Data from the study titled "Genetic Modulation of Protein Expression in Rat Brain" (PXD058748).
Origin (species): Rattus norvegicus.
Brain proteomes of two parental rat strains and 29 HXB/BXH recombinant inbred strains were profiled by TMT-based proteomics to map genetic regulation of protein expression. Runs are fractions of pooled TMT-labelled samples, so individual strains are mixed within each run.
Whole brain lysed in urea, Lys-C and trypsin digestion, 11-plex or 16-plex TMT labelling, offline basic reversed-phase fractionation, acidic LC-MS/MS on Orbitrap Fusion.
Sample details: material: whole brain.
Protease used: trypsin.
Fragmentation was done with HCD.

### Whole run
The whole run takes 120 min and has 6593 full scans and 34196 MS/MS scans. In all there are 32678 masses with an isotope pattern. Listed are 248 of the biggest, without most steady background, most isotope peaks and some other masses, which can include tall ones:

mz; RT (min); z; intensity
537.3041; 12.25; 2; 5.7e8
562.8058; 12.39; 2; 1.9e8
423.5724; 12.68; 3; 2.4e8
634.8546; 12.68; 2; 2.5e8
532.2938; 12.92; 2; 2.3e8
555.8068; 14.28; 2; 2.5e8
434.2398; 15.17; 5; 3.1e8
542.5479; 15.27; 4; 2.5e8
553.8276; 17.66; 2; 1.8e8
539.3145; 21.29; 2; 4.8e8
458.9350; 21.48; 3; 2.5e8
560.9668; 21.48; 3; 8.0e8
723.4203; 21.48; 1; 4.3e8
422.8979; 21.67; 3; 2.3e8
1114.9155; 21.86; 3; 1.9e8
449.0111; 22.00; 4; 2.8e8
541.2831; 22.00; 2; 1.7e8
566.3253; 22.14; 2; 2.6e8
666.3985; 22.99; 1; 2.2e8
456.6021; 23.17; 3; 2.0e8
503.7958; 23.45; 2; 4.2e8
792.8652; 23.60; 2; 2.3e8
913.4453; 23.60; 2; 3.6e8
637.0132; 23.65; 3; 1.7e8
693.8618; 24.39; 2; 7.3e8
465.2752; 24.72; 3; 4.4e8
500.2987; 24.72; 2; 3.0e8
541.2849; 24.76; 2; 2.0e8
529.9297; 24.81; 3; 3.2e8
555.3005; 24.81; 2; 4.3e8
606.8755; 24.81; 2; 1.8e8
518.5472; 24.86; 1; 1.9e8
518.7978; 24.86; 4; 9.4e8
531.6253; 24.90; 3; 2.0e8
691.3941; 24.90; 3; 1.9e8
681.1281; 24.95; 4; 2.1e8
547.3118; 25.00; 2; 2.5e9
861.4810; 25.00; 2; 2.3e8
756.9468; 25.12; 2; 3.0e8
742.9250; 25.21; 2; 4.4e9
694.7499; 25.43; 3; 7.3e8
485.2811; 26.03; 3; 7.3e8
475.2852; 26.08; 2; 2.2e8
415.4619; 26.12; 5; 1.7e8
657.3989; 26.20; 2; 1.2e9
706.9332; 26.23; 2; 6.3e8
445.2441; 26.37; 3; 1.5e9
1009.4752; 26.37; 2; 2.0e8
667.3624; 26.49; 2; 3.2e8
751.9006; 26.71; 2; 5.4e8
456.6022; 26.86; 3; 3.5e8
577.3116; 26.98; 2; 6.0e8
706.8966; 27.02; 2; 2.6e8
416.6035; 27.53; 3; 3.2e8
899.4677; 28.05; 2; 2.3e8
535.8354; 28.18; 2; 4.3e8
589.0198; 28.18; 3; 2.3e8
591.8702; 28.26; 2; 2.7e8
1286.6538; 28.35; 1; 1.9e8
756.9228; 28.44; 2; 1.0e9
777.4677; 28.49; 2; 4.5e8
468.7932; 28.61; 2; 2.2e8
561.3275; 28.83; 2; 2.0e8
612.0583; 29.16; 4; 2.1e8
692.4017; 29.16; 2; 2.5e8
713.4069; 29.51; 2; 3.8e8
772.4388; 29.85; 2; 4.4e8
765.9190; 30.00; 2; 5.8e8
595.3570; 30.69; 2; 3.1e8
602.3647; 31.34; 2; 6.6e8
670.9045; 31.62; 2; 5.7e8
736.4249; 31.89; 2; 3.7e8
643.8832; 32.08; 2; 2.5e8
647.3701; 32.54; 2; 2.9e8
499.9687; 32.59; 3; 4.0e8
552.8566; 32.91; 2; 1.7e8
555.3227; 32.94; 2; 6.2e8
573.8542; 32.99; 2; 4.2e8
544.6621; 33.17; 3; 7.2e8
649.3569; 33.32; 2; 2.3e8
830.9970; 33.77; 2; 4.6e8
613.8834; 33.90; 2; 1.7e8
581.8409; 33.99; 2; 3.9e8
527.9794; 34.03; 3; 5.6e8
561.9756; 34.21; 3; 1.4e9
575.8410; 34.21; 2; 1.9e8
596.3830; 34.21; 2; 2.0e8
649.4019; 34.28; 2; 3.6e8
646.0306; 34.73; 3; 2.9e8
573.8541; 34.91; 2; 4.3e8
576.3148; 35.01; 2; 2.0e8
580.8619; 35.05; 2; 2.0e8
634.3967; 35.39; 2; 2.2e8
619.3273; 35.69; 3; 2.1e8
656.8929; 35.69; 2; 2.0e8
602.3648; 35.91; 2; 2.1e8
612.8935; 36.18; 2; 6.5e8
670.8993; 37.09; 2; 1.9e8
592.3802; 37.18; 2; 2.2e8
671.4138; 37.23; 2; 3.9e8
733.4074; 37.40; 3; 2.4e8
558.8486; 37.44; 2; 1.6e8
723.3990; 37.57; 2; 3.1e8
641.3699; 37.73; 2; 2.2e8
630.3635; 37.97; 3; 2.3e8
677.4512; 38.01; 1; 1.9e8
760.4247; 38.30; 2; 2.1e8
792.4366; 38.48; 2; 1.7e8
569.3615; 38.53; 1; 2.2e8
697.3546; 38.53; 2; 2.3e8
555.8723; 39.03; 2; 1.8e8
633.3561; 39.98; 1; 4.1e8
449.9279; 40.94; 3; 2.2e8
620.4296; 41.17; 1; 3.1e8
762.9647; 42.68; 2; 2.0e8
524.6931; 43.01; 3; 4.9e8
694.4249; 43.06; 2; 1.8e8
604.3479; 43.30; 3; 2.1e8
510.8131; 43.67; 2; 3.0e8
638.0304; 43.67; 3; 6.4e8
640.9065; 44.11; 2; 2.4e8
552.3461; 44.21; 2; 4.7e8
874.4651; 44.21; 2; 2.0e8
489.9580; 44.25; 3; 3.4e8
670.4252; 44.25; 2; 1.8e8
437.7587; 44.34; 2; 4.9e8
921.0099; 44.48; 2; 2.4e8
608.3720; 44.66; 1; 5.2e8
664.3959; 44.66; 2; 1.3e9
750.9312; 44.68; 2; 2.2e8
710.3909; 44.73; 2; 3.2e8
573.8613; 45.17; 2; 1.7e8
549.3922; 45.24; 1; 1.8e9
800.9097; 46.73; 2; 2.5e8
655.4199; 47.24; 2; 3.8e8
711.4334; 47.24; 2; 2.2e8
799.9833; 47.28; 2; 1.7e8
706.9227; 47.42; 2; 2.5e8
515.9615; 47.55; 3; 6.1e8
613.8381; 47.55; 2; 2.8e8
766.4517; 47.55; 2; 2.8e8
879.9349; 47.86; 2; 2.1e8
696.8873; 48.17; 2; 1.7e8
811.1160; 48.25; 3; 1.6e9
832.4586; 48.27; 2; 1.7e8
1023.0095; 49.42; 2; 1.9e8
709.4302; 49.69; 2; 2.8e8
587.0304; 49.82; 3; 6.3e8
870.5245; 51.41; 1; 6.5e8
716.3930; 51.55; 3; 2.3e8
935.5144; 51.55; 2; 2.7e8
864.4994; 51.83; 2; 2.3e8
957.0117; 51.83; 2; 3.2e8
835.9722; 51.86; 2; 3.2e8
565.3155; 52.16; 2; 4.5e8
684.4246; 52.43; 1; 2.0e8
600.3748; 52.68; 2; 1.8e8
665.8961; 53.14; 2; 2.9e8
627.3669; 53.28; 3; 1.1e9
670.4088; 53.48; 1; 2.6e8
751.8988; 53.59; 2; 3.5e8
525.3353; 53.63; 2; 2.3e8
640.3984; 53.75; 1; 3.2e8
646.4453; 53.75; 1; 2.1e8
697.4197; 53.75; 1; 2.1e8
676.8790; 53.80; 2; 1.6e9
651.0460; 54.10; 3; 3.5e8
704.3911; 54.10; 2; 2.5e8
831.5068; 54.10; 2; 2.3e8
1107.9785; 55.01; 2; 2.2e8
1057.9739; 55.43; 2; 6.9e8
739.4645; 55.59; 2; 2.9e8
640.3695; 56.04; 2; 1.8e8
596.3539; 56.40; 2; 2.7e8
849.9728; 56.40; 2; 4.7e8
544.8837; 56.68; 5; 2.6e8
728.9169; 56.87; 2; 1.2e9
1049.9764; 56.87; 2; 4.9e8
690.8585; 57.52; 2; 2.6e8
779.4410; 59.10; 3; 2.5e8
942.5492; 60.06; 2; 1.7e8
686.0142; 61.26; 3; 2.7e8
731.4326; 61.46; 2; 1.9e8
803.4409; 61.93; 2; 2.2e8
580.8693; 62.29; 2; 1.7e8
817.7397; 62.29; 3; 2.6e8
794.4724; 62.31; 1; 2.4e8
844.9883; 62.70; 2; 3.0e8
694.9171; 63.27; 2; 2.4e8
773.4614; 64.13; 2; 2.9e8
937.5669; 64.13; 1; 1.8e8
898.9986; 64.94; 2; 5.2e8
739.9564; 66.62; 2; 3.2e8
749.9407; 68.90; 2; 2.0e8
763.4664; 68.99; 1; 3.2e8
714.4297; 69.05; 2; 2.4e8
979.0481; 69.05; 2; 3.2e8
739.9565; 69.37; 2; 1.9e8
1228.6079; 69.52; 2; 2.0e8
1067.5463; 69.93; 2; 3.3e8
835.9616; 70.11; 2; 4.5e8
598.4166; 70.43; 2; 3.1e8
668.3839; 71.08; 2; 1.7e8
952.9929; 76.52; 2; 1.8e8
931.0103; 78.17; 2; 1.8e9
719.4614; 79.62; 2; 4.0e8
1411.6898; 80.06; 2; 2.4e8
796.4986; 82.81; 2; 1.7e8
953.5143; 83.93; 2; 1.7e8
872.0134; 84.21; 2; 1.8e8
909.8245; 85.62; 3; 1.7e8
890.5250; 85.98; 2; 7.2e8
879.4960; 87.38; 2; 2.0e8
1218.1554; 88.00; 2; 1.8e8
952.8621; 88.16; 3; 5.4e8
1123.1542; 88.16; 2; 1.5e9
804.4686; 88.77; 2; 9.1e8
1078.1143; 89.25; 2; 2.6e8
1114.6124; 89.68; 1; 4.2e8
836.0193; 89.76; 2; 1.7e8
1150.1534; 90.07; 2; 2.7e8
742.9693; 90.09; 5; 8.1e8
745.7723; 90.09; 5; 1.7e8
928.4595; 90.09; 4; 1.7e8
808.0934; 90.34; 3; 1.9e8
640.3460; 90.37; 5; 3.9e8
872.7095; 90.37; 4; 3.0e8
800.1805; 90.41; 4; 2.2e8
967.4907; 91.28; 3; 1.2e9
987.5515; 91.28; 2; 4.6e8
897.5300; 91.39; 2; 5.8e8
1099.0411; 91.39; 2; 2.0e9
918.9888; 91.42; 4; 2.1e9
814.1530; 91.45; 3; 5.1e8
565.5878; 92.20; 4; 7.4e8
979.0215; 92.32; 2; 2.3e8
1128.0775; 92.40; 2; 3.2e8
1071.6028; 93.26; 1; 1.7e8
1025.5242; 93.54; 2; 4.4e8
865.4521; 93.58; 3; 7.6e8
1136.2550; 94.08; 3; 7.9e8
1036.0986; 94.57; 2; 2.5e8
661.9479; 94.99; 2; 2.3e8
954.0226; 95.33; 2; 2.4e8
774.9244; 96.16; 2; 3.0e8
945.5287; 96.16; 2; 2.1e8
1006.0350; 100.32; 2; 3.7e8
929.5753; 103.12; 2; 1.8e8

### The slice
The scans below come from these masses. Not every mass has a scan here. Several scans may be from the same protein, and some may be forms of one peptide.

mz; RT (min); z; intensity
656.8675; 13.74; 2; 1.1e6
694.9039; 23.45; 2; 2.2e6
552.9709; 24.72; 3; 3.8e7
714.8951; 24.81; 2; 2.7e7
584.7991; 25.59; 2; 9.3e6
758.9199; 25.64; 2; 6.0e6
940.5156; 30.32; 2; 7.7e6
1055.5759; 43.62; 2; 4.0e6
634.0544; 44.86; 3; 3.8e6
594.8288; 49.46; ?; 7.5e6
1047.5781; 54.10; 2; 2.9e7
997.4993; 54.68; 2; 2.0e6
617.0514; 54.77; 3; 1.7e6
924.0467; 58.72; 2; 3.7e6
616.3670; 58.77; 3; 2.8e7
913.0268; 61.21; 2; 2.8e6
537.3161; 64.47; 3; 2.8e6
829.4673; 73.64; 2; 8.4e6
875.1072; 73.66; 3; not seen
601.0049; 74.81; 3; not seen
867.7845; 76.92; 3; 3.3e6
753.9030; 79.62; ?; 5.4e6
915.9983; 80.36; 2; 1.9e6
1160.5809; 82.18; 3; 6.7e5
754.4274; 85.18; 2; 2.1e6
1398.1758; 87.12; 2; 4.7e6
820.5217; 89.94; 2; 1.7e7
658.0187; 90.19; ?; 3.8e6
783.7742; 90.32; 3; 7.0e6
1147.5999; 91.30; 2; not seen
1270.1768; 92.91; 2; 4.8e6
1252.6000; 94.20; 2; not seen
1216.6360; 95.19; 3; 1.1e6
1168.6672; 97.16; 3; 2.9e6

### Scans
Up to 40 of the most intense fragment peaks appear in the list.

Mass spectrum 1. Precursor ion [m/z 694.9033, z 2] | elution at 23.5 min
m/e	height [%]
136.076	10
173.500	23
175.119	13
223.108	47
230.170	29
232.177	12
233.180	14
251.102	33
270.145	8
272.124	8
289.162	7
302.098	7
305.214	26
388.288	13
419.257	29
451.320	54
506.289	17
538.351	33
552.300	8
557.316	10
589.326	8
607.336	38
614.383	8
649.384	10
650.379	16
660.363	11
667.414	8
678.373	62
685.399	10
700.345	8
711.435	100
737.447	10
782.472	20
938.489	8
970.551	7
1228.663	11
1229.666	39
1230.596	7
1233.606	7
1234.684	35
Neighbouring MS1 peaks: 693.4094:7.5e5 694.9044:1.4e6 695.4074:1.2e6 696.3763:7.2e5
Peak annotations: 136.08: imm. Y, 270.15: int(TAP), 305.21: tag ion, 419.26: b1, 451.32: y1, 506.29: b2, 589.33: b3-18, 607.34: b3, 614.38: y2, 650.38: a4, 660.36: b4-18, 678.37: b4, 711.44: y3, 782.47: y4, 938.49: b6, 970.55: y6
ID: [+304.2071]-NSTAPYK[+304.2071]
Estimated confidence: almost certain
Also possible: -
From: Acyl-coenzyme A synthetase ACSM4, mitochondrial (Acsm4, Q7TN78)

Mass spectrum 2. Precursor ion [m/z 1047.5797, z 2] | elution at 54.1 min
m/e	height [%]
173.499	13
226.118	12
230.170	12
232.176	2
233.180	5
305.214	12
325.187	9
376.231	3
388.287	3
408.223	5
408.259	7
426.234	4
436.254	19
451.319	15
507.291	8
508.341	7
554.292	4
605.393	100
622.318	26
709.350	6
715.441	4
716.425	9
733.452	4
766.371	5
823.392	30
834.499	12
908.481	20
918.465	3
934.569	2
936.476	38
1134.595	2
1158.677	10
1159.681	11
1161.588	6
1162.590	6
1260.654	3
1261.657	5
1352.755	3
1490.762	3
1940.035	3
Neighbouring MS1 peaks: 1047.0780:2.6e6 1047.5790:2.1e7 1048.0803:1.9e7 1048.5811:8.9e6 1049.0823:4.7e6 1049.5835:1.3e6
Peak annotations: 226.12: int(PQ), 305.21: tag ion, 325.19: int(PQV), 408.26: a1, 426.23: int(PQVT), 436.25: b1, 451.32: y1, 507.29: b2, 508.34: y2, 554.29: int(PQVTQ), 605.39: y3, 622.32: b3, 709.35: b4, 715.44: y4-18, 716.43: y4-17, 733.45: y4, 766.37: b5, 823.39: b6, 834.50: y5, 908.48: a7, 918.47: b7-18, 936.48: b7, 1158.68: y8, 1159.68: y8 iso1, 1161.59: b9, 1162.59: b9 iso1, 1260.65: b10
ID: [+304.2071]-MADSGGLPQVTQPGK[+304.2071]
Estimated confidence: almost certain
Also possible: -
From: Protein NDRG4 (Ndrg4, Q9Z2L9)

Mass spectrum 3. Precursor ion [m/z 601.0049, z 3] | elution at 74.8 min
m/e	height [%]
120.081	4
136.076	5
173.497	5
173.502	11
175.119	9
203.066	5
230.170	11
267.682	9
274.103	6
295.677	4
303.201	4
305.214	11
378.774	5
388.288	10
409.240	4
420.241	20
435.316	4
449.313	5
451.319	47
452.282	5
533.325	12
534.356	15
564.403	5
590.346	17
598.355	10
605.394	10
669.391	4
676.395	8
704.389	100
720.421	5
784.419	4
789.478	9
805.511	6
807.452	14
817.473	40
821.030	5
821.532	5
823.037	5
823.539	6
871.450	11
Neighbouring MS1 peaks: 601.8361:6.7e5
Peak annotations: 203.07: int(SD), 274.10: int(SDA), 305.21: tag ion, 420.24: b1, 451.32: y1, 533.33: b2, 534.36: y2-64, 590.35: b3, 598.36: y2, 605.39: y3-64, 669.39: y3, 676.40: a4, 704.39: b4, 720.42: y4-64, 784.42: y4, 789.48: a5, 807.45: y5-64, 817.47: b5, 871.45: y5
ID: [+304.2071]-DIGNIISDAM[+15.9949]K[+304.2071]
Estimated confidence: almost certain
Also possible: -
From: 60 kDa heat shock protein, mitochondrial (Hspd1, P63039)

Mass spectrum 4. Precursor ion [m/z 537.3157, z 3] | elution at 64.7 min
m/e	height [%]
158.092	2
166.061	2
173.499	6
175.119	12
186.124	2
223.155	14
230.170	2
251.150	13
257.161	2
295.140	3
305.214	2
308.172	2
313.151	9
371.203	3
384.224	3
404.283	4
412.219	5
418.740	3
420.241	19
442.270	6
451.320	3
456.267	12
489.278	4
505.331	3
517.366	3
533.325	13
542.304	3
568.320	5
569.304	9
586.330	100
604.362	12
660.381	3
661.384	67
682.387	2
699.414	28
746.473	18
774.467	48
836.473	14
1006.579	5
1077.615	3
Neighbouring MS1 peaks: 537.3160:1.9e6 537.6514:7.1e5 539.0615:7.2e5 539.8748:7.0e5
Peak annotations: 158.09: y1-17, 175.12: y1, 223.16: int(IH-28), 251.15: int(IH), 257.16: y2-17, 295.14: int(PTN-18), 305.21: tag ion, 308.17: int(GIH), 313.15: int(PTN), 371.20: y3-17, 412.22: int(PTNV), 418.74: y7^2, 420.24: b1, 456.27: b6^2, 489.28: y4, 505.33: a2, 533.33: b2, 568.32: y5-18, 569.30: y5-17, 586.33: y5, 604.36: b3, 661.38: b4, 682.39: y6-17, 699.41: y6, 746.47: a5, 774.47: b5, 836.47: y7, 1006.58: y9, 1077.62: y10
ID: [+304.2071]-DIAGIHLPTNVR
Estimated confidence: almost certain
Also possible: -
From: Protein arginine methyltransferase 9 (Prmt9, A0A8I6AMT6)

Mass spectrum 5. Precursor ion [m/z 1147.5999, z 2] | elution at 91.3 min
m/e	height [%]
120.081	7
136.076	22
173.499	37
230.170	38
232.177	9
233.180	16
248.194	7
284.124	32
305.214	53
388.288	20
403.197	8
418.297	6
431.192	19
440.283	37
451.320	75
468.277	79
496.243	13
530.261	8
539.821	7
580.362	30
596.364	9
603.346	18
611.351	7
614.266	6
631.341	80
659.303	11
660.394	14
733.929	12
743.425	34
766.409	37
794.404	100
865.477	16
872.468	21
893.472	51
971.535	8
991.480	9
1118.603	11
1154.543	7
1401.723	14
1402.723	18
Peak annotations: 120.08: imm. F, 136.08: imm. Y, 284.12: int(PAD), 305.21: tag ion, 431.19: int(PADF), 440.28: a1, 451.32: y1, 468.28: b1, 530.26: int(PADFV), 580.36: y2, 603.35: a2, 631.34: b2, 659.30: int(PADFVE), 743.43: y3, 766.41: a3, 794.40: b3, 865.48: a4, 872.47: y4, 893.47: b4, 971.54: y5, 1118.60: y6, 1401.72: y9, 1402.72: y9 iso1
ID: [+304.2071]-YYYVPADFVEYEK[+304.2071]
Estimated confidence: almost certain
Also possible: -
From: Phosphorylase b kinase regulatory subunit (Phkb, Q5RKH5)

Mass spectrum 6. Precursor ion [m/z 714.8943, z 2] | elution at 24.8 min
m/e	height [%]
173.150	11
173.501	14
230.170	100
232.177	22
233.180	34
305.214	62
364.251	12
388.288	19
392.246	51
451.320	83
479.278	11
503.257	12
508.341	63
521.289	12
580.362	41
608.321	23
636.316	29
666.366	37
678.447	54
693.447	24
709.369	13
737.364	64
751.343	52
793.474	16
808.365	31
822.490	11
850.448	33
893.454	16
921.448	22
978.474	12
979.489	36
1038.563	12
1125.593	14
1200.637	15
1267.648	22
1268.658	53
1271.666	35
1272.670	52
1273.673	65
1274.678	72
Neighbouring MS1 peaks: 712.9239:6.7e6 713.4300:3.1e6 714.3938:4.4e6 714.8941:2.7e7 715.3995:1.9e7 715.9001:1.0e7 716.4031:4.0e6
Peak annotations: 305.21: tag ion, 364.25: a1, 392.25: b1, 451.32: y1, 508.34: y2, 521.29: b2, 608.32: a3, 636.32: b3, 678.45: y4, 751.34: b4, 793.47: y5, 808.37: b5, 893.45: a6, 921.45: b6, 978.47: b7
ID: [+304.2071]-SEDDGIGK[+304.2071]
Estimated confidence: almost certain
Also possible: -
From: E2 ubiquitin-conjugating enzyme (Ube2q1, F7FI50)

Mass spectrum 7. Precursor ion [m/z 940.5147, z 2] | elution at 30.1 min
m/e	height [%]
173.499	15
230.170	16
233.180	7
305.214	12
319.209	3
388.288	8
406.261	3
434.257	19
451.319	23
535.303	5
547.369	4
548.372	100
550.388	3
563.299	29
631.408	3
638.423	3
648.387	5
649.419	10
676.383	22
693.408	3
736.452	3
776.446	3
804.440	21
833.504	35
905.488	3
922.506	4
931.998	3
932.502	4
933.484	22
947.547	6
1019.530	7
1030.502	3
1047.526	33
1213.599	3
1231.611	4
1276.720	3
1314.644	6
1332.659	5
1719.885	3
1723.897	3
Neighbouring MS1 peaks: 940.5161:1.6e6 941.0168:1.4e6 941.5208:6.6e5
Peak annotations: 305.21: tag ion, 406.26: a1, 434.26: b1, 451.32: y1, 535.30: a2, 548.37: y2, 563.30: b2, 631.41: y3-18, 648.39: a3, 649.42: y3, 676.38: b3, 736.45: y4, 776.45: a4, 804.44: b4, 833.50: y5, 905.49: a5, 932.00: p-17^2, 932.50: p-17^2 iso1, 933.48: b5, 947.55: y6, 1019.53: a6, 1030.50: b6-17, 1047.53: b6, 1213.60: b8-18, 1231.61: b8, 1314.64: b9-18, 1332.66: b9
ID: [+304.2071]-EELQENPSTPK[+304.2071]
Estimated confidence: almost certain
Also possible: -
From: Serine/threonine-protein kinase TAO2 (Taok2, F1LSD5)

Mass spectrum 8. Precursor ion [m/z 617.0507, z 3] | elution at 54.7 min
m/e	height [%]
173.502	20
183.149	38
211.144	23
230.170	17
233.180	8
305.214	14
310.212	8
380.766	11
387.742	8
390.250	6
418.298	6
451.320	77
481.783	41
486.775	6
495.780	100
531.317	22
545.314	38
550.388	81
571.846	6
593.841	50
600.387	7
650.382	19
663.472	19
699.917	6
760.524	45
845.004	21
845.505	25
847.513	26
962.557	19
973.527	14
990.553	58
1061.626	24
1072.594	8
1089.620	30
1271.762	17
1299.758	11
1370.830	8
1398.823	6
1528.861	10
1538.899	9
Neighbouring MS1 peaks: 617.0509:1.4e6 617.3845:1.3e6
Peak annotations: 183.15: int(PI-28), 211.14: int(PI), 305.21: tag ion, 310.21: int(VPI), 380.77: y4^2, 387.74: b4^2, 418.30: b1, 451.32: y1, 486.78: b6-18^2, 495.78: b6^2, 545.31: b7^2, 550.39: y2, 593.84: b8^2, 650.38: b9^2, 663.47: y3, 699.92: b10^2, 760.52: y4, 962.56: a6, 973.53: b6-17, 990.55: b6, 1061.63: a7, 1072.59: b7-17, 1089.62: b7, 1271.76: a9, 1299.76: b9, 1370.83: a10, 1398.82: b10
ID: [+304.2071]-LRAESEVPIVK[+304.2071]
Estimated confidence: almost certain
Also possible: -
From: Centrosomal protein 170 (Cep170, A0A0G2K315)

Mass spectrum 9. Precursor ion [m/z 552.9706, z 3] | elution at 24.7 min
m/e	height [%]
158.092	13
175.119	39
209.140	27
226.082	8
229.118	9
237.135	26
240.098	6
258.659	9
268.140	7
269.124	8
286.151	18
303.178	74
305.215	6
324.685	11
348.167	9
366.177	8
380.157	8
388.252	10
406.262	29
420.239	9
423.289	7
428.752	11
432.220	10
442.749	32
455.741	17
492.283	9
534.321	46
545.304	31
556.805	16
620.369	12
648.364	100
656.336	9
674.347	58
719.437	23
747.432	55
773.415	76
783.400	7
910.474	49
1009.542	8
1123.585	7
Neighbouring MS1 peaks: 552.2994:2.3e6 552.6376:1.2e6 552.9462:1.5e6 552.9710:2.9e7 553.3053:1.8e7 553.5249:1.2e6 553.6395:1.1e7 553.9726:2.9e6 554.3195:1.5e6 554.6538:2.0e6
Peak annotations: 158.09: y1-17, 175.12: y1, 209.14: int(VH-28), 229.12: int(VE), 237.14: int(VH), 286.15: y2-17, 303.18: y2, 305.22: tag ion, 348.17: int(HVE-18), 366.18: int(HVE), 406.26: b1, 432.22: y3, 442.75: b5^2, 455.74: y7^2, 492.28: b6^2, 534.32: b2, 545.30: y4, 556.81: b7^2, 620.37: a3, 648.36: b3, 656.34: y5-18, 674.35: y5, 719.44: a4, 747.43: b4, 773.42: y6, 910.47: y7, 1009.54: y8, 1123.59: y9
ID: [+304.2071]-TQNVHVEIEQR
Estimated confidence: almost certain
Also possible: -
From: Myosin phosphatase Rho interacting protein (Mprip, A0A0G2JUR5)

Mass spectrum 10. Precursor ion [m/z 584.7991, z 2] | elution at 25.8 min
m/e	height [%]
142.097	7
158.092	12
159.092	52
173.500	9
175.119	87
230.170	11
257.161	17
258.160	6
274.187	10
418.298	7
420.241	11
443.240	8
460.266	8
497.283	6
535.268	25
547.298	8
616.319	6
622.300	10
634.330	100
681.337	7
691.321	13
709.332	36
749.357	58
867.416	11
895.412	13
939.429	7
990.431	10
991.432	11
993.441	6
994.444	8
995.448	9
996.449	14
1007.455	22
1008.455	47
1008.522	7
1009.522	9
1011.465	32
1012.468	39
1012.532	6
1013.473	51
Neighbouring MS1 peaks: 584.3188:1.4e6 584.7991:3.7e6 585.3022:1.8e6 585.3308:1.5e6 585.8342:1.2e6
Peak annotations: 158.09: y1-17, 159.09: imm. W, 175.12: y1, 257.16: y2-17, 274.19: y2, 420.24: b1, 443.24: y3-17, 460.27: y3, 535.27: b2, 547.30: y4, 616.32: y5-18, 622.30: b3, 634.33: y5, 681.34: a4, 691.32: b4-18, 709.33: b4, 749.36: y6, 867.42: a5, 895.41: b5
ID: [+304.2071]-DDSSWVR
Estimated confidence: almost certain
Also possible: -
From: Dystonin (Dst, A0A8I5ZQD4)

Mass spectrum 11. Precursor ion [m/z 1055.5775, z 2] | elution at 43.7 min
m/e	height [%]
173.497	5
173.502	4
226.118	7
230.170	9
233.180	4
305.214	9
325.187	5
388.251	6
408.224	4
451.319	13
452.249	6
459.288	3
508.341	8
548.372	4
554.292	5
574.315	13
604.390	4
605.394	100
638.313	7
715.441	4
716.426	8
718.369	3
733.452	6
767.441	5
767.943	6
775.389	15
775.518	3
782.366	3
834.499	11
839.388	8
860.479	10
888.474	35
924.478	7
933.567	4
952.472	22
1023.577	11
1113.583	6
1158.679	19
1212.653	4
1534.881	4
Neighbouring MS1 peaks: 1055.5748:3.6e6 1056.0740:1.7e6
Against scan 2, the neutral mass is about 16.00 Da heavier. Shared peaks include scan 2's y1, y2, y3, y4, y5 and y8. Shifted by that mass: scan 2's b1 to 452.25, b3 to 638.31, b5 to 782.37, b6 to 839.39, b7 to 952.47.
Peak annotations: 226.12: int(PQ), 305.21: tag ion, 325.19: int(PQV), 451.32: y1, 452.25: b1, 459.29: b2-64, 508.34: y2, 554.29: int(PQVTQ), 574.32: b3-64, 605.39: y3, 638.31: b3, 715.44: y4-18, 716.43: y4-17, 718.37: b5-64, 733.45: y4, 775.39: b6-64, 782.37: b5, 834.50: y5, 839.39: b6, 888.47: b7-64, 924.48: a7, 933.57: y6, 952.47: b7, 1023.58: p-64^2, 1113.58: b9-64, 1158.68: y8, 1212.65: b10-64
ID: [+304.2071]-M[+15.9949]ADSGGLPQVTQPGK[+304.2071]
Estimated confidence: almost certain
Also possible: -
From: Protein NDRG4 (Ndrg4, Q9Z2L9)

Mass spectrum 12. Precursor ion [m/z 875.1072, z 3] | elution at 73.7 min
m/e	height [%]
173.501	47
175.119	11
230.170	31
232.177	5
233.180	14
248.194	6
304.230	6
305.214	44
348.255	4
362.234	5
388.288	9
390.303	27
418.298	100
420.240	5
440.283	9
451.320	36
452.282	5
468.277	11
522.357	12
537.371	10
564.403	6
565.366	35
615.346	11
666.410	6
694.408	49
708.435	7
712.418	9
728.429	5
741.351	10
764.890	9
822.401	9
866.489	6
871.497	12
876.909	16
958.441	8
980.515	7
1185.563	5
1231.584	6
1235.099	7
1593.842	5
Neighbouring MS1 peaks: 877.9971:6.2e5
Peak annotations: 305.21: tag ion, 440.28: a1, 451.32: y1, 468.28: b1, 522.36: y2, 615.35: b2, 708.44: y3, 728.43: b3, 741.35: b9^2, 764.89: y10^2, 822.40: y11^2, 871.50: y4, 876.91: b12^2, 958.44: b13^2, 980.52: b5
ID: [+304.2071]-YFLHDDRDDGVDYWAK[+304.2071]
Estimated confidence: almost certain
Also possible: -
From: Mitochondrial fission regulator 2 (Bclaf1, A0A0G2K1G0)

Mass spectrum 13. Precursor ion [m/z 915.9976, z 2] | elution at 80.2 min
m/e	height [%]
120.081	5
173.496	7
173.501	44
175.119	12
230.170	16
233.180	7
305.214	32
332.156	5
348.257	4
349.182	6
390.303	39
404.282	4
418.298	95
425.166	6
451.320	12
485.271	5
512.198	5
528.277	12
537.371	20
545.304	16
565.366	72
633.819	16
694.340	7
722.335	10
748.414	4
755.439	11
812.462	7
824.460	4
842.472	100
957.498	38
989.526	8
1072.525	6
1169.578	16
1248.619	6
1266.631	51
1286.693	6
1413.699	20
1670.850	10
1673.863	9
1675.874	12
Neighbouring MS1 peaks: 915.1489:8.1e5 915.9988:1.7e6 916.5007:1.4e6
Peak annotations: 120.08: imm. F, 175.12: y1, 305.21: tag ion, 332.16: y3-17, 349.18: y3, 390.30: a1, 418.30: b1, 425.17: int(PPDD), 512.20: int(PPDDS), 528.28: y5-17, 537.37: a2, 545.30: y5, 565.37: b2, 633.82: y12^2, 755.44: y7, 824.46: y8-18, 842.47: y8, 957.50: y9, 989.53: b6, 1072.53: y10, 1169.58: y11, 1248.62: y12-18, 1266.63: y12, 1286.69: b9, 1413.70: y13
ID: [+304.2071]-LFPPDDSPLPVSSR
Estimated confidence: almost certain
Also possible: -
From: Serine and arginine rich splicing factor 11 (Srsf11, A0ABK0LAC0)

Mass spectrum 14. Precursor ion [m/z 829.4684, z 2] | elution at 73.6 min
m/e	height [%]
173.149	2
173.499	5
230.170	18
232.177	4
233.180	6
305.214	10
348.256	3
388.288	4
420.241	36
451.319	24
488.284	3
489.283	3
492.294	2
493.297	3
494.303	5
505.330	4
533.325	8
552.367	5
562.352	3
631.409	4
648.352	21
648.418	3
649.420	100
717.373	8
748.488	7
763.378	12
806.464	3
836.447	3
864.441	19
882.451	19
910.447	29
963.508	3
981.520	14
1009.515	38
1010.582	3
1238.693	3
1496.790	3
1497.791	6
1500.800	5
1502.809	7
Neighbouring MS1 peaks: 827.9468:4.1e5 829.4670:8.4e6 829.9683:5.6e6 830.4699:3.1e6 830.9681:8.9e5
Peak annotations: 305.21: tag ion, 420.24: b1, 451.32: y1, 505.33: a2, 533.33: b2, 552.37: y2, 631.41: y3-18, 649.42: y3, 1238.69: y8
ID: [+304.2071]-DISQNFPTK[+304.2071]
Estimated confidence: highly likely
Also possible: -
From: UDP-glucose:glycoprotein glucosyltransferase 1 (Uggt1, Q9JLA3)

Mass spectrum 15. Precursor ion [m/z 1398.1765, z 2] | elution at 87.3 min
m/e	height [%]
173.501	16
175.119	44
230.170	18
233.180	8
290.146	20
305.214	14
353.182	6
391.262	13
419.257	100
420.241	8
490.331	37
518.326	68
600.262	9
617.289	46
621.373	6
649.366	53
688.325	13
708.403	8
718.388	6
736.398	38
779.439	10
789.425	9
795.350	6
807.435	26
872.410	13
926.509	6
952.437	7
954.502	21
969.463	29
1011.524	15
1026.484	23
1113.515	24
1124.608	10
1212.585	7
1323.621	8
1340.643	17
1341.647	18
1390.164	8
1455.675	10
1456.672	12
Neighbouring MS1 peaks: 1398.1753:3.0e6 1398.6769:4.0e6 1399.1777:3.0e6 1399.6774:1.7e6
Peak annotations: 175.12: y1, 290.15: y2, 305.21: tag ion, 353.18: int(PPSA), 391.26: a1, 419.26: b1, 490.33: a2, 518.33: b2, 600.26: y5-17, 617.29: y5, 621.37: a3, 649.37: b3, 688.33: y6, 708.40: a4, 718.39: b4-18, 736.40: b4, 779.44: a5, 789.43: b5-18, 807.44: b5, 872.41: y8, 926.51: a6, 952.44: y9-17, 954.50: b6, 969.46: y9, 1011.52: b7, 1026.48: y10, 1113.52: y11, 1124.61: b8, 1212.59: y12, 1323.62: y13-17, 1340.64: y13, 1341.65: y13 iso1, 1455.68: y14, 1456.67: y14 iso1
ID: [+304.2071]-NVMSAFGLTDDQVSGPPSAPTEDR
Estimated confidence: almost certain
Also possible: -
From: RCG52996, isoform CRA_a (Tfg, Q6AYR1)

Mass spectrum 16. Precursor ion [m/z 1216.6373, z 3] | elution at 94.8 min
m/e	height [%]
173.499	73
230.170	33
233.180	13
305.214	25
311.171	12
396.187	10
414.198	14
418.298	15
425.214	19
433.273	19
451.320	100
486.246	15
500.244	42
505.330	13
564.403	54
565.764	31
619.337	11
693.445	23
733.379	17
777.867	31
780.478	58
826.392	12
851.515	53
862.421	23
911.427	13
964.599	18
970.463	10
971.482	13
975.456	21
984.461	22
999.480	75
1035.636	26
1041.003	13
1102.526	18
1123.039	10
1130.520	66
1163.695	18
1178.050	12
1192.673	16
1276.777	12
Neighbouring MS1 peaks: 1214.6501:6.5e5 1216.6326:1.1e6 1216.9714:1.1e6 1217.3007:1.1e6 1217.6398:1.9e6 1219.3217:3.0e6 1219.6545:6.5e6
Peak annotations: 305.21: tag ion, 311.17: int(PVN), 414.20: int(PSTQ), 425.21: int(PVNN), 433.27: b1, 451.32: y1, 500.24: b6^2, 564.40: y2, 565.76: b7^2, 619.34: b3, 693.45: y3, 733.38: b4, 777.87: b11^2, 780.48: y4, 826.39: b12^2, 851.52: y5, 862.42: b5, 911.43: b14-18^2, 964.60: y6, 971.48: a6, 975.46: b15-18^2, 984.46: b15^2, 999.48: b6, 1035.64: y7, 1041.00: b16^2, 1102.53: a7, 1130.52: b7, 1163.70: y8, 1178.05: b18-17^2, 1276.78: y9
ID: [+304.2071]-QGENEHMPVNNPSTQIYQLQALASELK[+304.2071]
Estimated confidence: almost certain
Also possible: -
From: Rho guanine nucleotide exchange factor 33 (Arhgef33, A0ABK0L5X8)

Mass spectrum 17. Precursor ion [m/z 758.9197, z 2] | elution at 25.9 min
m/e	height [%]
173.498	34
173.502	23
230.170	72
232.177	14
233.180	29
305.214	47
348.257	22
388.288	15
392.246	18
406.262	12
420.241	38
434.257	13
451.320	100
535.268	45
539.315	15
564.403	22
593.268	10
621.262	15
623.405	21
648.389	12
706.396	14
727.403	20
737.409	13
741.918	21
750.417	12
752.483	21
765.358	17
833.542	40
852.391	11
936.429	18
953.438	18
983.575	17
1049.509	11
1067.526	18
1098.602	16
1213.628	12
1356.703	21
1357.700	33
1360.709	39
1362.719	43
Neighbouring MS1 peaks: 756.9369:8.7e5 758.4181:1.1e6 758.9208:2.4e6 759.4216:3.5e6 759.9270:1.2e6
Peak annotations: 305.21: tag ion, 392.25: a1, 420.24: b1, 451.32: y1, 535.27: b2, 564.40: y2, 752.48: y4, 765.36: b4, 852.39: b5, 953.44: b6
ID: [+304.2071]-DDTESTLK[+304.2071]
Estimated confidence: almost certain
Also possible: -
From: Symplekin scaffold protein (Sympk, A0A0G2K1E5)

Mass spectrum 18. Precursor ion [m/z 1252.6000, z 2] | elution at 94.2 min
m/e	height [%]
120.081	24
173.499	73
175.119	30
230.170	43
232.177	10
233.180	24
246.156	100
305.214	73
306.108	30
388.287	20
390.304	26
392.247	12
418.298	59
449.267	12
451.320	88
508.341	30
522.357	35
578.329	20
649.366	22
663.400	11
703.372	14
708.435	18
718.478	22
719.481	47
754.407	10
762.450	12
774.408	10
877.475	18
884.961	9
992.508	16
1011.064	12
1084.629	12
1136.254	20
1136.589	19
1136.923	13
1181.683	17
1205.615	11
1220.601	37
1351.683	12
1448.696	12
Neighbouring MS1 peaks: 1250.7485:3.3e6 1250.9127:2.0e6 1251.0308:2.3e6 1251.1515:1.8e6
Peak annotations: 120.08: imm. F, 175.12: y1, 246.16: y2, 305.21: tag ion, 390.30: a1, 418.30: b1, 578.33: b2, 649.37: b3, 703.37: y7, 762.45: b4, 774.41: y8, 877.48: b5, 992.51: b6, 1205.62: b8, 1220.60: p-64^2, 1448.70: y14-64
ID: [+304.2071]-IC[+57.0215]ALDDNVC[+57.0215]M[+15.9949]AFAGLTADAR
Estimated confidence: almost certain
Also possible: -
From: Proteasome subunit alpha type (rCG_38543, A6KMC6)

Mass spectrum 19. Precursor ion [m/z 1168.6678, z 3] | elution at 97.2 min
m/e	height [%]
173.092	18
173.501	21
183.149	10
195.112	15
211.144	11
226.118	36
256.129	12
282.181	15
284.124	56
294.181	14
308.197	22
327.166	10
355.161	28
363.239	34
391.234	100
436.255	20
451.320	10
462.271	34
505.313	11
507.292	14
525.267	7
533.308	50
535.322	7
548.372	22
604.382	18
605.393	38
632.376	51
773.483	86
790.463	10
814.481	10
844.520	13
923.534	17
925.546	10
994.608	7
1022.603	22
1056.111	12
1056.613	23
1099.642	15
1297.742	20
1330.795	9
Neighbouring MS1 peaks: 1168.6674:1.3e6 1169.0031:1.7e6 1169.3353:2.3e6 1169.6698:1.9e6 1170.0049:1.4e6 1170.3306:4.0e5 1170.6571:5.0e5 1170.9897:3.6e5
Peak annotations: 436.26: b1, 451.32: y1, 462.27: y5^2, 548.37: y2
ID: [+304.2071]-MFILIVVFFFHNIPLLM[+15.9949]ANFIDPK[+304.2071]
Estimated confidence: about even
Also possible: [+304.2071]-ANPRVFPLSC[+57.0215]VVQQYAWGK[+304.2071]VGSK[+304.2071], less likely
From: Vomeronasal 2 receptor, 28 (Vom2r-ps41, A0A8I5ZXT9), if the peptide is right

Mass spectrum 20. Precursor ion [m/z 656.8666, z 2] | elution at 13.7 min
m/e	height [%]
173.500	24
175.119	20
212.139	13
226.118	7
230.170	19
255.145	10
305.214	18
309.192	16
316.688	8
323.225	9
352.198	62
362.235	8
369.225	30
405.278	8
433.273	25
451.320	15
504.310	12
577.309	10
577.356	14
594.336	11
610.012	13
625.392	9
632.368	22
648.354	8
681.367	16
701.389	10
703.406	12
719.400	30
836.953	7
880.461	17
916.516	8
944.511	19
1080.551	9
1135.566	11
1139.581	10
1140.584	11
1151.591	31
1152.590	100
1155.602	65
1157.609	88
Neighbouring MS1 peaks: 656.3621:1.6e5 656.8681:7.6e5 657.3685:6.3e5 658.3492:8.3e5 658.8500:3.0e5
Peak annotations: 175.12: y1, 255.15: y2-17, 305.21: tag ion, 352.20: y3-17, 369.23: y3, 405.28: a1, 433.27: b1, 504.31: b2, 577.31: y5-17, 594.34: y5, 632.37: b3, 648.35: p-17^2, 681.37: y6, 701.39: b4-18, 719.40: b4, 880.46: y8, 916.52: a6, 944.51: b6
ID: [+304.2071]-QAQSPQPPR
Estimated confidence: almost certain
Also possible: -
From: Synapsin-3 (Syn3, O70441)

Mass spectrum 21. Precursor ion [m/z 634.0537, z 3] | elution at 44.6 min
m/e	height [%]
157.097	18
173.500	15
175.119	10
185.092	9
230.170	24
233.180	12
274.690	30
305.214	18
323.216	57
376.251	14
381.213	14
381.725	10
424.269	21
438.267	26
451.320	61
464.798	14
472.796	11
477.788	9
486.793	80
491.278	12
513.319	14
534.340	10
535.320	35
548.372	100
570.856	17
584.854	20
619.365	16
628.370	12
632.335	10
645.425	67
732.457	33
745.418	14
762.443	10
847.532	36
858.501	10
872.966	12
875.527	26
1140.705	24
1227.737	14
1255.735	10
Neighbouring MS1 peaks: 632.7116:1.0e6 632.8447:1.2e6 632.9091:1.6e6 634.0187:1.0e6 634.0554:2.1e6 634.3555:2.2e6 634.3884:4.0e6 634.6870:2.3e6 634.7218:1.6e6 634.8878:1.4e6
Peak annotations: 157.10: int(SP-28), 185.09: int(SP), 274.69: y2^2, 305.21: tag ion, 323.22: y3^2, 381.21: int(PPVS), 381.73: b4^2, 438.27: b5^2, 451.32: y1, 477.79: b6-18^2, 486.79: b6^2, 513.32: y7^2, 535.32: b7^2, 548.37: y2, 584.85: b8^2, 619.37: b9-18^2, 628.37: b9^2, 645.43: y3, 732.46: y4, 745.42: b4-17, 762.44: b4, 847.53: a5, 858.50: b5-17, 875.53: b5, 1227.74: a9, 1255.74: b9
ID: [+304.2071]-REATLPPVSPPK[+304.2071]
Estimated confidence: almost certain
Also possible: -
From: Eukaryotic translation initiation factor 4 gamma 1 (Eif4g1, D3ZU13)

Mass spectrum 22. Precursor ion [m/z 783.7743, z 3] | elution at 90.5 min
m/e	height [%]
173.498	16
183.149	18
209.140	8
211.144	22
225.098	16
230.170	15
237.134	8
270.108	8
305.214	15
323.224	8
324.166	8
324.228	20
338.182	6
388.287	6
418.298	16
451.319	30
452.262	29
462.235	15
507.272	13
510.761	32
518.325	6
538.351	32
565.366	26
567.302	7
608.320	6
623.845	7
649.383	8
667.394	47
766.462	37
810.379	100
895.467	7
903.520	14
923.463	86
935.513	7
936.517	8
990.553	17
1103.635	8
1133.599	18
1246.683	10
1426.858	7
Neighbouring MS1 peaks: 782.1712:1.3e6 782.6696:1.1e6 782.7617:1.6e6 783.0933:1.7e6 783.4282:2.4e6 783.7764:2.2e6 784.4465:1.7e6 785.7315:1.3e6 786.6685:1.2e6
Peak annotations: 183.15: int(IP-28), 209.14: int(HV-28), 211.14: int(IP), 225.10: int(SH), 237.13: int(HV), 305.21: tag ion, 324.17: int(SHV), 324.23: int(IPL), 338.18: int(LSH), 451.32: y1, 452.26: y5^2, 507.27: b2, 538.35: y2, 608.32: b3, 649.38: y3-18, 667.39: y3, 766.46: y4, 810.38: b5, 895.47: a6, 903.52: y5, 923.46: b6, 990.55: y6, 1103.64: y7, 1133.60: b8, 1246.68: b9, 1426.86: y10
ID: [+304.2071]-SDTSDIPLLLSHVESK[+304.2071]
Estimated confidence: almost certain
Also possible: -
From: Family with sequence similarity 98, member B (Fam98b, D4AE02)

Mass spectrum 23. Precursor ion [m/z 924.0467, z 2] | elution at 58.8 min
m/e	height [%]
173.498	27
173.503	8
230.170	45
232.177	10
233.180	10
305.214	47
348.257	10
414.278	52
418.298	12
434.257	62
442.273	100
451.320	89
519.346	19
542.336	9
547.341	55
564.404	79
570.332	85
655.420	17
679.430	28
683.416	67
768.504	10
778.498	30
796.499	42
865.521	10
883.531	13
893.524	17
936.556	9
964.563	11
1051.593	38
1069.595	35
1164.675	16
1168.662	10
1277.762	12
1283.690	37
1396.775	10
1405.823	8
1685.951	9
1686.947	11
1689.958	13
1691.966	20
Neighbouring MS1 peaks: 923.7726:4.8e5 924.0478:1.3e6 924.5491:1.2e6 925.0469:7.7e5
Peak annotations: 305.21: tag ion, 414.28: a1, 442.27: b1, 451.32: y1, 542.34: a2, 564.40: y2, 570.33: b2, 655.42: a3, 683.42: b3, 1164.68: y8, 1277.76: y9, 1283.69: b9, 1396.78: b10, 1405.82: y10
ID: [+304.2071]-HQLEDVTGVLK[+304.2071]
Estimated confidence: highly likely
Also possible: -
From: ArfGAP with RhoGAP domain, ankyrin repeat and PH domain 2 (Arap2, A0ABK0LIB6)

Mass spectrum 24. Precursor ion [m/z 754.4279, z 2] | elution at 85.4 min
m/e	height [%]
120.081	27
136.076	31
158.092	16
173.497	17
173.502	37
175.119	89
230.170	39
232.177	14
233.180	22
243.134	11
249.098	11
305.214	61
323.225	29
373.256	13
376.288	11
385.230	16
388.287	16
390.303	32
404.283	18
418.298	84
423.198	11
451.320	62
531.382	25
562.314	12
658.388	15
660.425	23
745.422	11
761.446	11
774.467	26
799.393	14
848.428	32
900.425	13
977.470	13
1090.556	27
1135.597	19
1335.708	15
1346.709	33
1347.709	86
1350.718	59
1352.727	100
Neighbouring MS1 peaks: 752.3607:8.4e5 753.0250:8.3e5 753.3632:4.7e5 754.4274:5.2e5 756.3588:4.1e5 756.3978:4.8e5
Peak annotations: 158.09: y1-17, 175.12: y1, 305.21: tag ion, 373.26: y3, 390.30: a1, 418.30: b1, 531.38: b2, 660.43: b3, 745.42: p-18^2, 774.47: b4, 848.43: y7, 977.47: y8, 1090.56: y9, 1135.60: b7
ID: [+304.2071]-LLENMTEVVR
Estimated confidence: almost certain
Also possible: -
From: Pyridoxal-dependent decarboxylase domain-containing protein 1 (Pdxdc1, A0A1W2Q6L1)

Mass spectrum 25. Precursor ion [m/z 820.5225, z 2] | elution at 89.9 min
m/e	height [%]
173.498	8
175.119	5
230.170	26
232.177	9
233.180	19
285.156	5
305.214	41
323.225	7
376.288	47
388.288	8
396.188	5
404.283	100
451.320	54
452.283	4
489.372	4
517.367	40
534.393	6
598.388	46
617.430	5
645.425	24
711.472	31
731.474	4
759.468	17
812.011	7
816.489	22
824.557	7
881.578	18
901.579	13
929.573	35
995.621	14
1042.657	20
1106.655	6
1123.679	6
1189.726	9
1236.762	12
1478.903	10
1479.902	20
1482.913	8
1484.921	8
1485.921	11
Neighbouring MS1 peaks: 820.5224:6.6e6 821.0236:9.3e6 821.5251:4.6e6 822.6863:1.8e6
Peak annotations: 285.16: int(NGL), 305.21: tag ion, 376.29: a1, 404.28: b1, 451.32: y1, 489.37: a2, 517.37: b2, 598.39: y2, 617.43: a3, 645.43: b3, 711.47: y3, 731.47: a4, 759.47: b4, 812.01: p-17^2, 816.49: b5, 824.56: y4, 881.58: y5, 901.58: a6, 929.57: b6, 995.62: y6, 1042.66: b7, 1106.66: y7-17, 1123.68: y7, 1189.73: b8, 1236.76: y8
ID: [+304.2071]-VLQNGLLFK[+304.2071]
Estimated confidence: about even
Also possible: [+304.2071]-VIQNGILFK[+304.2071], about even
From: Glycerol-3-phosphate dehydrogenase [NAD(+)] (Gpd1l, D3ZAP9)

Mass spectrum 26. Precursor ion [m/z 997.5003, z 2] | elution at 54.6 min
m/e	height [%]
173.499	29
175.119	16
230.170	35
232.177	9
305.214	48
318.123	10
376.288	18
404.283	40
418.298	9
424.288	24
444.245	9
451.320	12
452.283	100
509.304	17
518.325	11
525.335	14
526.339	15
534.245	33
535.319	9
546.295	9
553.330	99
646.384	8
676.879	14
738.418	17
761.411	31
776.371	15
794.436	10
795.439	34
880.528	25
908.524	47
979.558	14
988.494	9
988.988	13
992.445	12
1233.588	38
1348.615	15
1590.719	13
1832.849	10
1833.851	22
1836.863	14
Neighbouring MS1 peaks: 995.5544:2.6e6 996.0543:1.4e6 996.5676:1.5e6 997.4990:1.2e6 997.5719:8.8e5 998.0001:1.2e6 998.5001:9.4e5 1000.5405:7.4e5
Peak annotations: 175.12: y1, 305.21: tag ion, 318.12: y2-17, 376.29: a1, 404.28: b1, 518.33: b2, 534.25: y4, 646.38: b3, 761.41: b4, 776.37: y6, 988.49: p-18^2, 988.99: p-17^2, 992.45: y8, 1233.59: y10, 1348.62: y11, 1590.72: y13
ID: [+304.2071]-VNQDLQSELEAQC[+57.0215]R
Estimated confidence: almost certain
Also possible: -
From: Myosin phosphatase Rho interacting protein (Mprip, A0A0G2JUR5)

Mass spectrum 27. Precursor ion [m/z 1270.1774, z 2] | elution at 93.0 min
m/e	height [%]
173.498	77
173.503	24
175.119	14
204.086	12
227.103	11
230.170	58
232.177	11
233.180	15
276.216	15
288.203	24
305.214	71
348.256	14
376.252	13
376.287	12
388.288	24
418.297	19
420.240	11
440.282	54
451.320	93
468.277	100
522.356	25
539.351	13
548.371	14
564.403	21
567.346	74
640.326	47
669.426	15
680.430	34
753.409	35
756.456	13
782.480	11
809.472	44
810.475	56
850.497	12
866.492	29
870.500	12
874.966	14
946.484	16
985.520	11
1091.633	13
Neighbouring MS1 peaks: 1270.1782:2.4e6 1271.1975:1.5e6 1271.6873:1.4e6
Peak annotations: 227.10: int(EP), 305.21: tag ion, 440.28: a1, 451.32: y1, 468.28: b1, 522.36: y2, 539.35: a2, 567.35: b2, 669.43: y3, 680.43: b3, 756.46: y4, 809.47: b4, 870.50: y5, 985.52: y6
ID: [+304.2071]-YVLEPEISFTADNSFAK[+304.2071]
Estimated confidence: almost certain
Also possible: -
From: UDP-glucose:glycoprotein glucosyltransferase 1 (Uggt1, Q9JLA3)

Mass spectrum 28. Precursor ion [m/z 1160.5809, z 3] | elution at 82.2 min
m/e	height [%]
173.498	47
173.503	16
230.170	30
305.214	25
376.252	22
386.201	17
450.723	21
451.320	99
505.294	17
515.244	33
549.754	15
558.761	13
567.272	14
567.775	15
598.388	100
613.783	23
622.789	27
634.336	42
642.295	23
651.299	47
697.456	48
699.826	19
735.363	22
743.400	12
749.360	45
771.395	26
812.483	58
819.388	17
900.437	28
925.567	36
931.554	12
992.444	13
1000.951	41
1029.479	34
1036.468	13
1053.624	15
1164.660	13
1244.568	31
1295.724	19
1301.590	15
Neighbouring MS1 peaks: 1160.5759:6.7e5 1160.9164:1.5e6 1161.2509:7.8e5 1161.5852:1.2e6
Peak annotations: 305.21: tag ion, 376.25: b1, 386.20: b4^2, 450.72: b5^2, 451.32: y1, 505.29: b2, 515.24: b6^2, 549.75: b7-18^2, 558.76: b7^2, 598.39: y2, 613.78: b8-18^2, 622.79: b8^2, 634.34: b3, 642.30: b9-18^2, 651.30: b9^2, 697.46: y3, 699.83: b10^2, 743.40: a4, 749.36: b11^2, 771.40: b4, 812.48: y4, 819.39: b13-18^2, 900.44: b5, 925.57: y5, 992.44: b16-17^2, 1000.95: b16^2, 1029.48: b6, 1036.47: b17^2, 1053.62: y6, 1164.66: y7-17, 1244.57: b8, 1295.72: y8, 1301.59: b9
ID: [+304.2071]-AEEHEESQGPVGTETDAINQQLDVFK[+304.2071]
Estimated confidence: almost certain
Also possible: -
From: Dystonin (Dst, A0A8I5ZQD4)

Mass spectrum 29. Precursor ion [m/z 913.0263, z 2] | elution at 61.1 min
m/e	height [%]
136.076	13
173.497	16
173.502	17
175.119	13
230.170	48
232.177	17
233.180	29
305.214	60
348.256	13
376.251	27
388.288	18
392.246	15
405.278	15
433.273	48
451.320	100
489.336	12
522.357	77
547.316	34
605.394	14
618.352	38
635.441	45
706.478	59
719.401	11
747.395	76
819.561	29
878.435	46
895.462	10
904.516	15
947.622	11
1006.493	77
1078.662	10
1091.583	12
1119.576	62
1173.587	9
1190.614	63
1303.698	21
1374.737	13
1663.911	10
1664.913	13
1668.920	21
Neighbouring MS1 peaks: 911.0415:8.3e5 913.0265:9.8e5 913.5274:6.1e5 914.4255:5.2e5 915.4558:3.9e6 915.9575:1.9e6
Peak annotations: 305.21: tag ion, 405.28: a1, 433.27: b1, 451.32: y1, 522.36: y2, 547.32: b2, 618.35: b3, 635.44: y3, 706.48: y4, 719.40: a4, 747.40: b4, 819.56: y5, 878.44: b5, 904.52: p-17^2, 947.62: y6, 1006.49: b6, 1078.66: y7, 1091.58: a7, 1119.58: b7, 1173.59: b8-17, 1190.61: b8, 1303.70: b9, 1374.74: b10
ID: [+304.2071]-QNAEMQLAIAK[+304.2071]
Estimated confidence: almost certain
Also possible: -
From: Stromal interaction molecule 2 (Stim2, A0A8I6A6S4)

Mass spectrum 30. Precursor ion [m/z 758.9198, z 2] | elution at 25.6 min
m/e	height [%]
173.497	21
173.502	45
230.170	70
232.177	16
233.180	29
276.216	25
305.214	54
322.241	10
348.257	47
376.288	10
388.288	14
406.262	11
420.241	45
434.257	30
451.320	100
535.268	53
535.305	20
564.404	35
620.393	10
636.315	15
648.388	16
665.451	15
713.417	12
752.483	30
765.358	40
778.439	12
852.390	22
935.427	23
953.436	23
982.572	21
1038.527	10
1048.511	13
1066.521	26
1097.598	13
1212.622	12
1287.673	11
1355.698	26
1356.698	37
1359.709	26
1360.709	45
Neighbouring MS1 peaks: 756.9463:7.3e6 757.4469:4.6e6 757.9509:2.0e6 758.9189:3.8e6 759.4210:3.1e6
The same precursor as scan 17 and at about the same time. Shared peaks include that scan's b1, b2, b4, b5, b6, y1, y2 and y4.
Peak annotations: 305.21: tag ion, 420.24: b1, 451.32: y1, 535.27: b2, 564.40: y2, 636.32: b3, 665.45: y3, 752.48: y4, 765.36: b4, 852.39: b5, 935.43: b6-18, 953.44: b6, 982.57: y6, 1038.53: a7, 1048.51: b7-18, 1066.52: b7, 1097.60: y7
ID: [+304.2071]-DDTESTLK[+304.2071]
Estimated confidence: almost certain
Also possible: -
From: Symplekin scaffold protein (Sympk, A0A0G2K1E5)

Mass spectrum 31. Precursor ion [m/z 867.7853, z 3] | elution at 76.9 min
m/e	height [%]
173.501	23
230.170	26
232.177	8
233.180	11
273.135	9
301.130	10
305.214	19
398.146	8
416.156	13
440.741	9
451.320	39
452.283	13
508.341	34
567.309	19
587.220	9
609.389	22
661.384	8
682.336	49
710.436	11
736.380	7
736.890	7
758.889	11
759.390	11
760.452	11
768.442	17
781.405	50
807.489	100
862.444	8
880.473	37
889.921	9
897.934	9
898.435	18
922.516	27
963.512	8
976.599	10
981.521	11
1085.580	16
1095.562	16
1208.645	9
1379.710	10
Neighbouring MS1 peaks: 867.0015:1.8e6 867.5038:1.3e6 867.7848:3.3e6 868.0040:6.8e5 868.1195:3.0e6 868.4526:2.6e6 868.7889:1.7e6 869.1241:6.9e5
Peak annotations: 273.14: int(HY-28), 301.13: int(HY), 305.21: tag ion, 416.16: int(HYD), 451.32: y1, 452.28: b1, 508.34: y2, 567.31: b2, 609.39: y3, 682.34: b3, 710.44: y4, 758.89: b11^2, 759.39: b11^2 iso1, 781.41: b4, 807.49: y5, 880.47: b5, 897.93: b13^2, 898.44: b13^2 iso1, 922.52: y6, 963.51: b6-18, 981.52: b6, 1085.58: y7, 1095.56: b7, 1208.65: b8, 1379.71: b10
ID: [+304.2071]-FDDVVTNLGNHYDPTTGK[+304.2071]
Estimated confidence: almost certain
Also possible: -
From: Adiponectin i (C1ql2, A0A9K3Y724)

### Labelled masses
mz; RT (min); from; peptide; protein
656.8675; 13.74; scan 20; [+304.2071]-QAQSPQPPR; Syn3
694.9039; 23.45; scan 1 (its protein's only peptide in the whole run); [+304.2071]-NSTAPYK[+304.2071]; Acsm4 (rests on one peptide)
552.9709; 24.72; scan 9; [+304.2071]-TQNVHVEIEQR; Mprip
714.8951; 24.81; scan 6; [+304.2071]-SEDDGIGK[+304.2071]; Ube2q1
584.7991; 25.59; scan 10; [+304.2071]-DDSSWVR; Dst
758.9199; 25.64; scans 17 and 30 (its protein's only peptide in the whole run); [+304.2071]-DDTESTLK[+304.2071]; Sympk (rests on one peptide)
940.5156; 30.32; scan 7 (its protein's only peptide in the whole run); [+304.2071]-EELQENPSTPK[+304.2071]; Taok2 (rests on one peptide)
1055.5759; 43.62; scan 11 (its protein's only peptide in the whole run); [+304.2071]-M[+15.9949]ADSGGLPQVTQPGK[+304.2071]; Ndrg4 (rests on one peptide)
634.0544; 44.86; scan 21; [+304.2071]-REATLPPVSPPK[+304.2071]; Eif4g1
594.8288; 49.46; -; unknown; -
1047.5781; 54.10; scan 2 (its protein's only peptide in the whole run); [+304.2071]-MADSGGLPQVTQPGK[+304.2071]; Ndrg4 (rests on one peptide)
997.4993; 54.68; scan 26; [+304.2071]-VNQDLQSELEAQC[+57.0215]R; Mprip
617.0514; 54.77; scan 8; [+304.2071]-LRAESEVPIVK[+304.2071]; Cep170
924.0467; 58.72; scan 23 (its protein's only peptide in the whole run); [+304.2071]-HQLEDVTGVLK[+304.2071]; Arap2 (rests on one peptide)
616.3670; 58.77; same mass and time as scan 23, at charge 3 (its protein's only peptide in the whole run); [+304.2071]-HQLEDVTGVLK[+304.2071]; Arap2 (rests on one peptide)
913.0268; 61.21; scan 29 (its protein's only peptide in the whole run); [+304.2071]-QNAEMQLAIAK[+304.2071]; Stim2 (rests on one peptide)
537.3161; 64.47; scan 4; [+304.2071]-DIAGIHLPTNVR; Prmt9
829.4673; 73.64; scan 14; [+304.2071]-DISQNFPTK[+304.2071]; Uggt1
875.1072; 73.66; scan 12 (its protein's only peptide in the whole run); [+304.2071]-YFLHDDRDDGVDYWAK[+304.2071]; Bclaf1 (rests on one peptide)
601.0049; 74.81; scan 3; [+304.2071]-DIGNIISDAM[+15.9949]K[+304.2071]; Hspd1
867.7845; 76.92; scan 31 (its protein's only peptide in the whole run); [+304.2071]-FDDVVTNLGNHYDPTTGK[+304.2071]; C1ql2 (rests on one peptide)
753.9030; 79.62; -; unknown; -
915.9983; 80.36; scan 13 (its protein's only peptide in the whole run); [+304.2071]-LFPPDDSPLPVSSR; Srsf11 (rests on one peptide)
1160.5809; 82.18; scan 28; [+304.2071]-AEEHEESQGPVGTETDAINQQLDVFK[+304.2071]; Dst
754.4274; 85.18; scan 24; [+304.2071]-LLENMTEVVR; Pdxdc1
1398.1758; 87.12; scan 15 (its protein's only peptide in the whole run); [+304.2071]-NVMSAFGLTDDQVSGPPSAPTEDR; Tfg (rests on one peptide)
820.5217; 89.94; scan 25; [+304.2071]-VLQNGLLFK[+304.2071] (I or L uncertain); Gpd1l
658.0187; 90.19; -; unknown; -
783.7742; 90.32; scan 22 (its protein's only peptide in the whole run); [+304.2071]-SDTSDIPLLLSHVESK[+304.2071]; Fam98b (rests on one peptide)
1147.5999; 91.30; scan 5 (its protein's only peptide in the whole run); [+304.2071]-YYYVPADFVEYEK[+304.2071]; Phkb (rests on one peptide)
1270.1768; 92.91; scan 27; [+304.2071]-YVLEPEISFTADNSFAK[+304.2071]; Uggt1
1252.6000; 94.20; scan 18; [+304.2071]-IC[+57.0215]ALDDNVC[+57.0215]M[+15.9949]AFAGLTADAR; Proteasome subunit alpha type (A6KMC6)
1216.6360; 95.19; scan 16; [+304.2071]-QGENEHMPVNNPSTQIYQLQALASELK[+304.2071]; Arhgef33
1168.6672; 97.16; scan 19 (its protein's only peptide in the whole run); [+304.2071]-MFILIVVFFFHNIPLLM[+15.9949]ANFIDPK[+304.2071] (uncertain); Vom2r-ps41, if the peptide is right (rests on one peptide)

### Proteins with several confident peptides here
- Scans 9 and 26: 2 peptides of Myosin phosphatase Rho interacting protein (Mprip, A0A0G2JUR5). These scans cover residues 751-761 and 860-873 of its 2428 residues.
- Scans 10 and 28: 2 peptides of Dystonin (Dst, A0A8I5ZQD4). These scans cover residues 5393-5418 and 6980-6986 of its 7701 residues.
- Scans 14 and 27: 2 peptides of UDP-glucose:glycoprotein glucosyltransferase 1 (Uggt1, Q9JLA3). These scans cover residues 348-356 and 1039-1055 of its 1551 residues.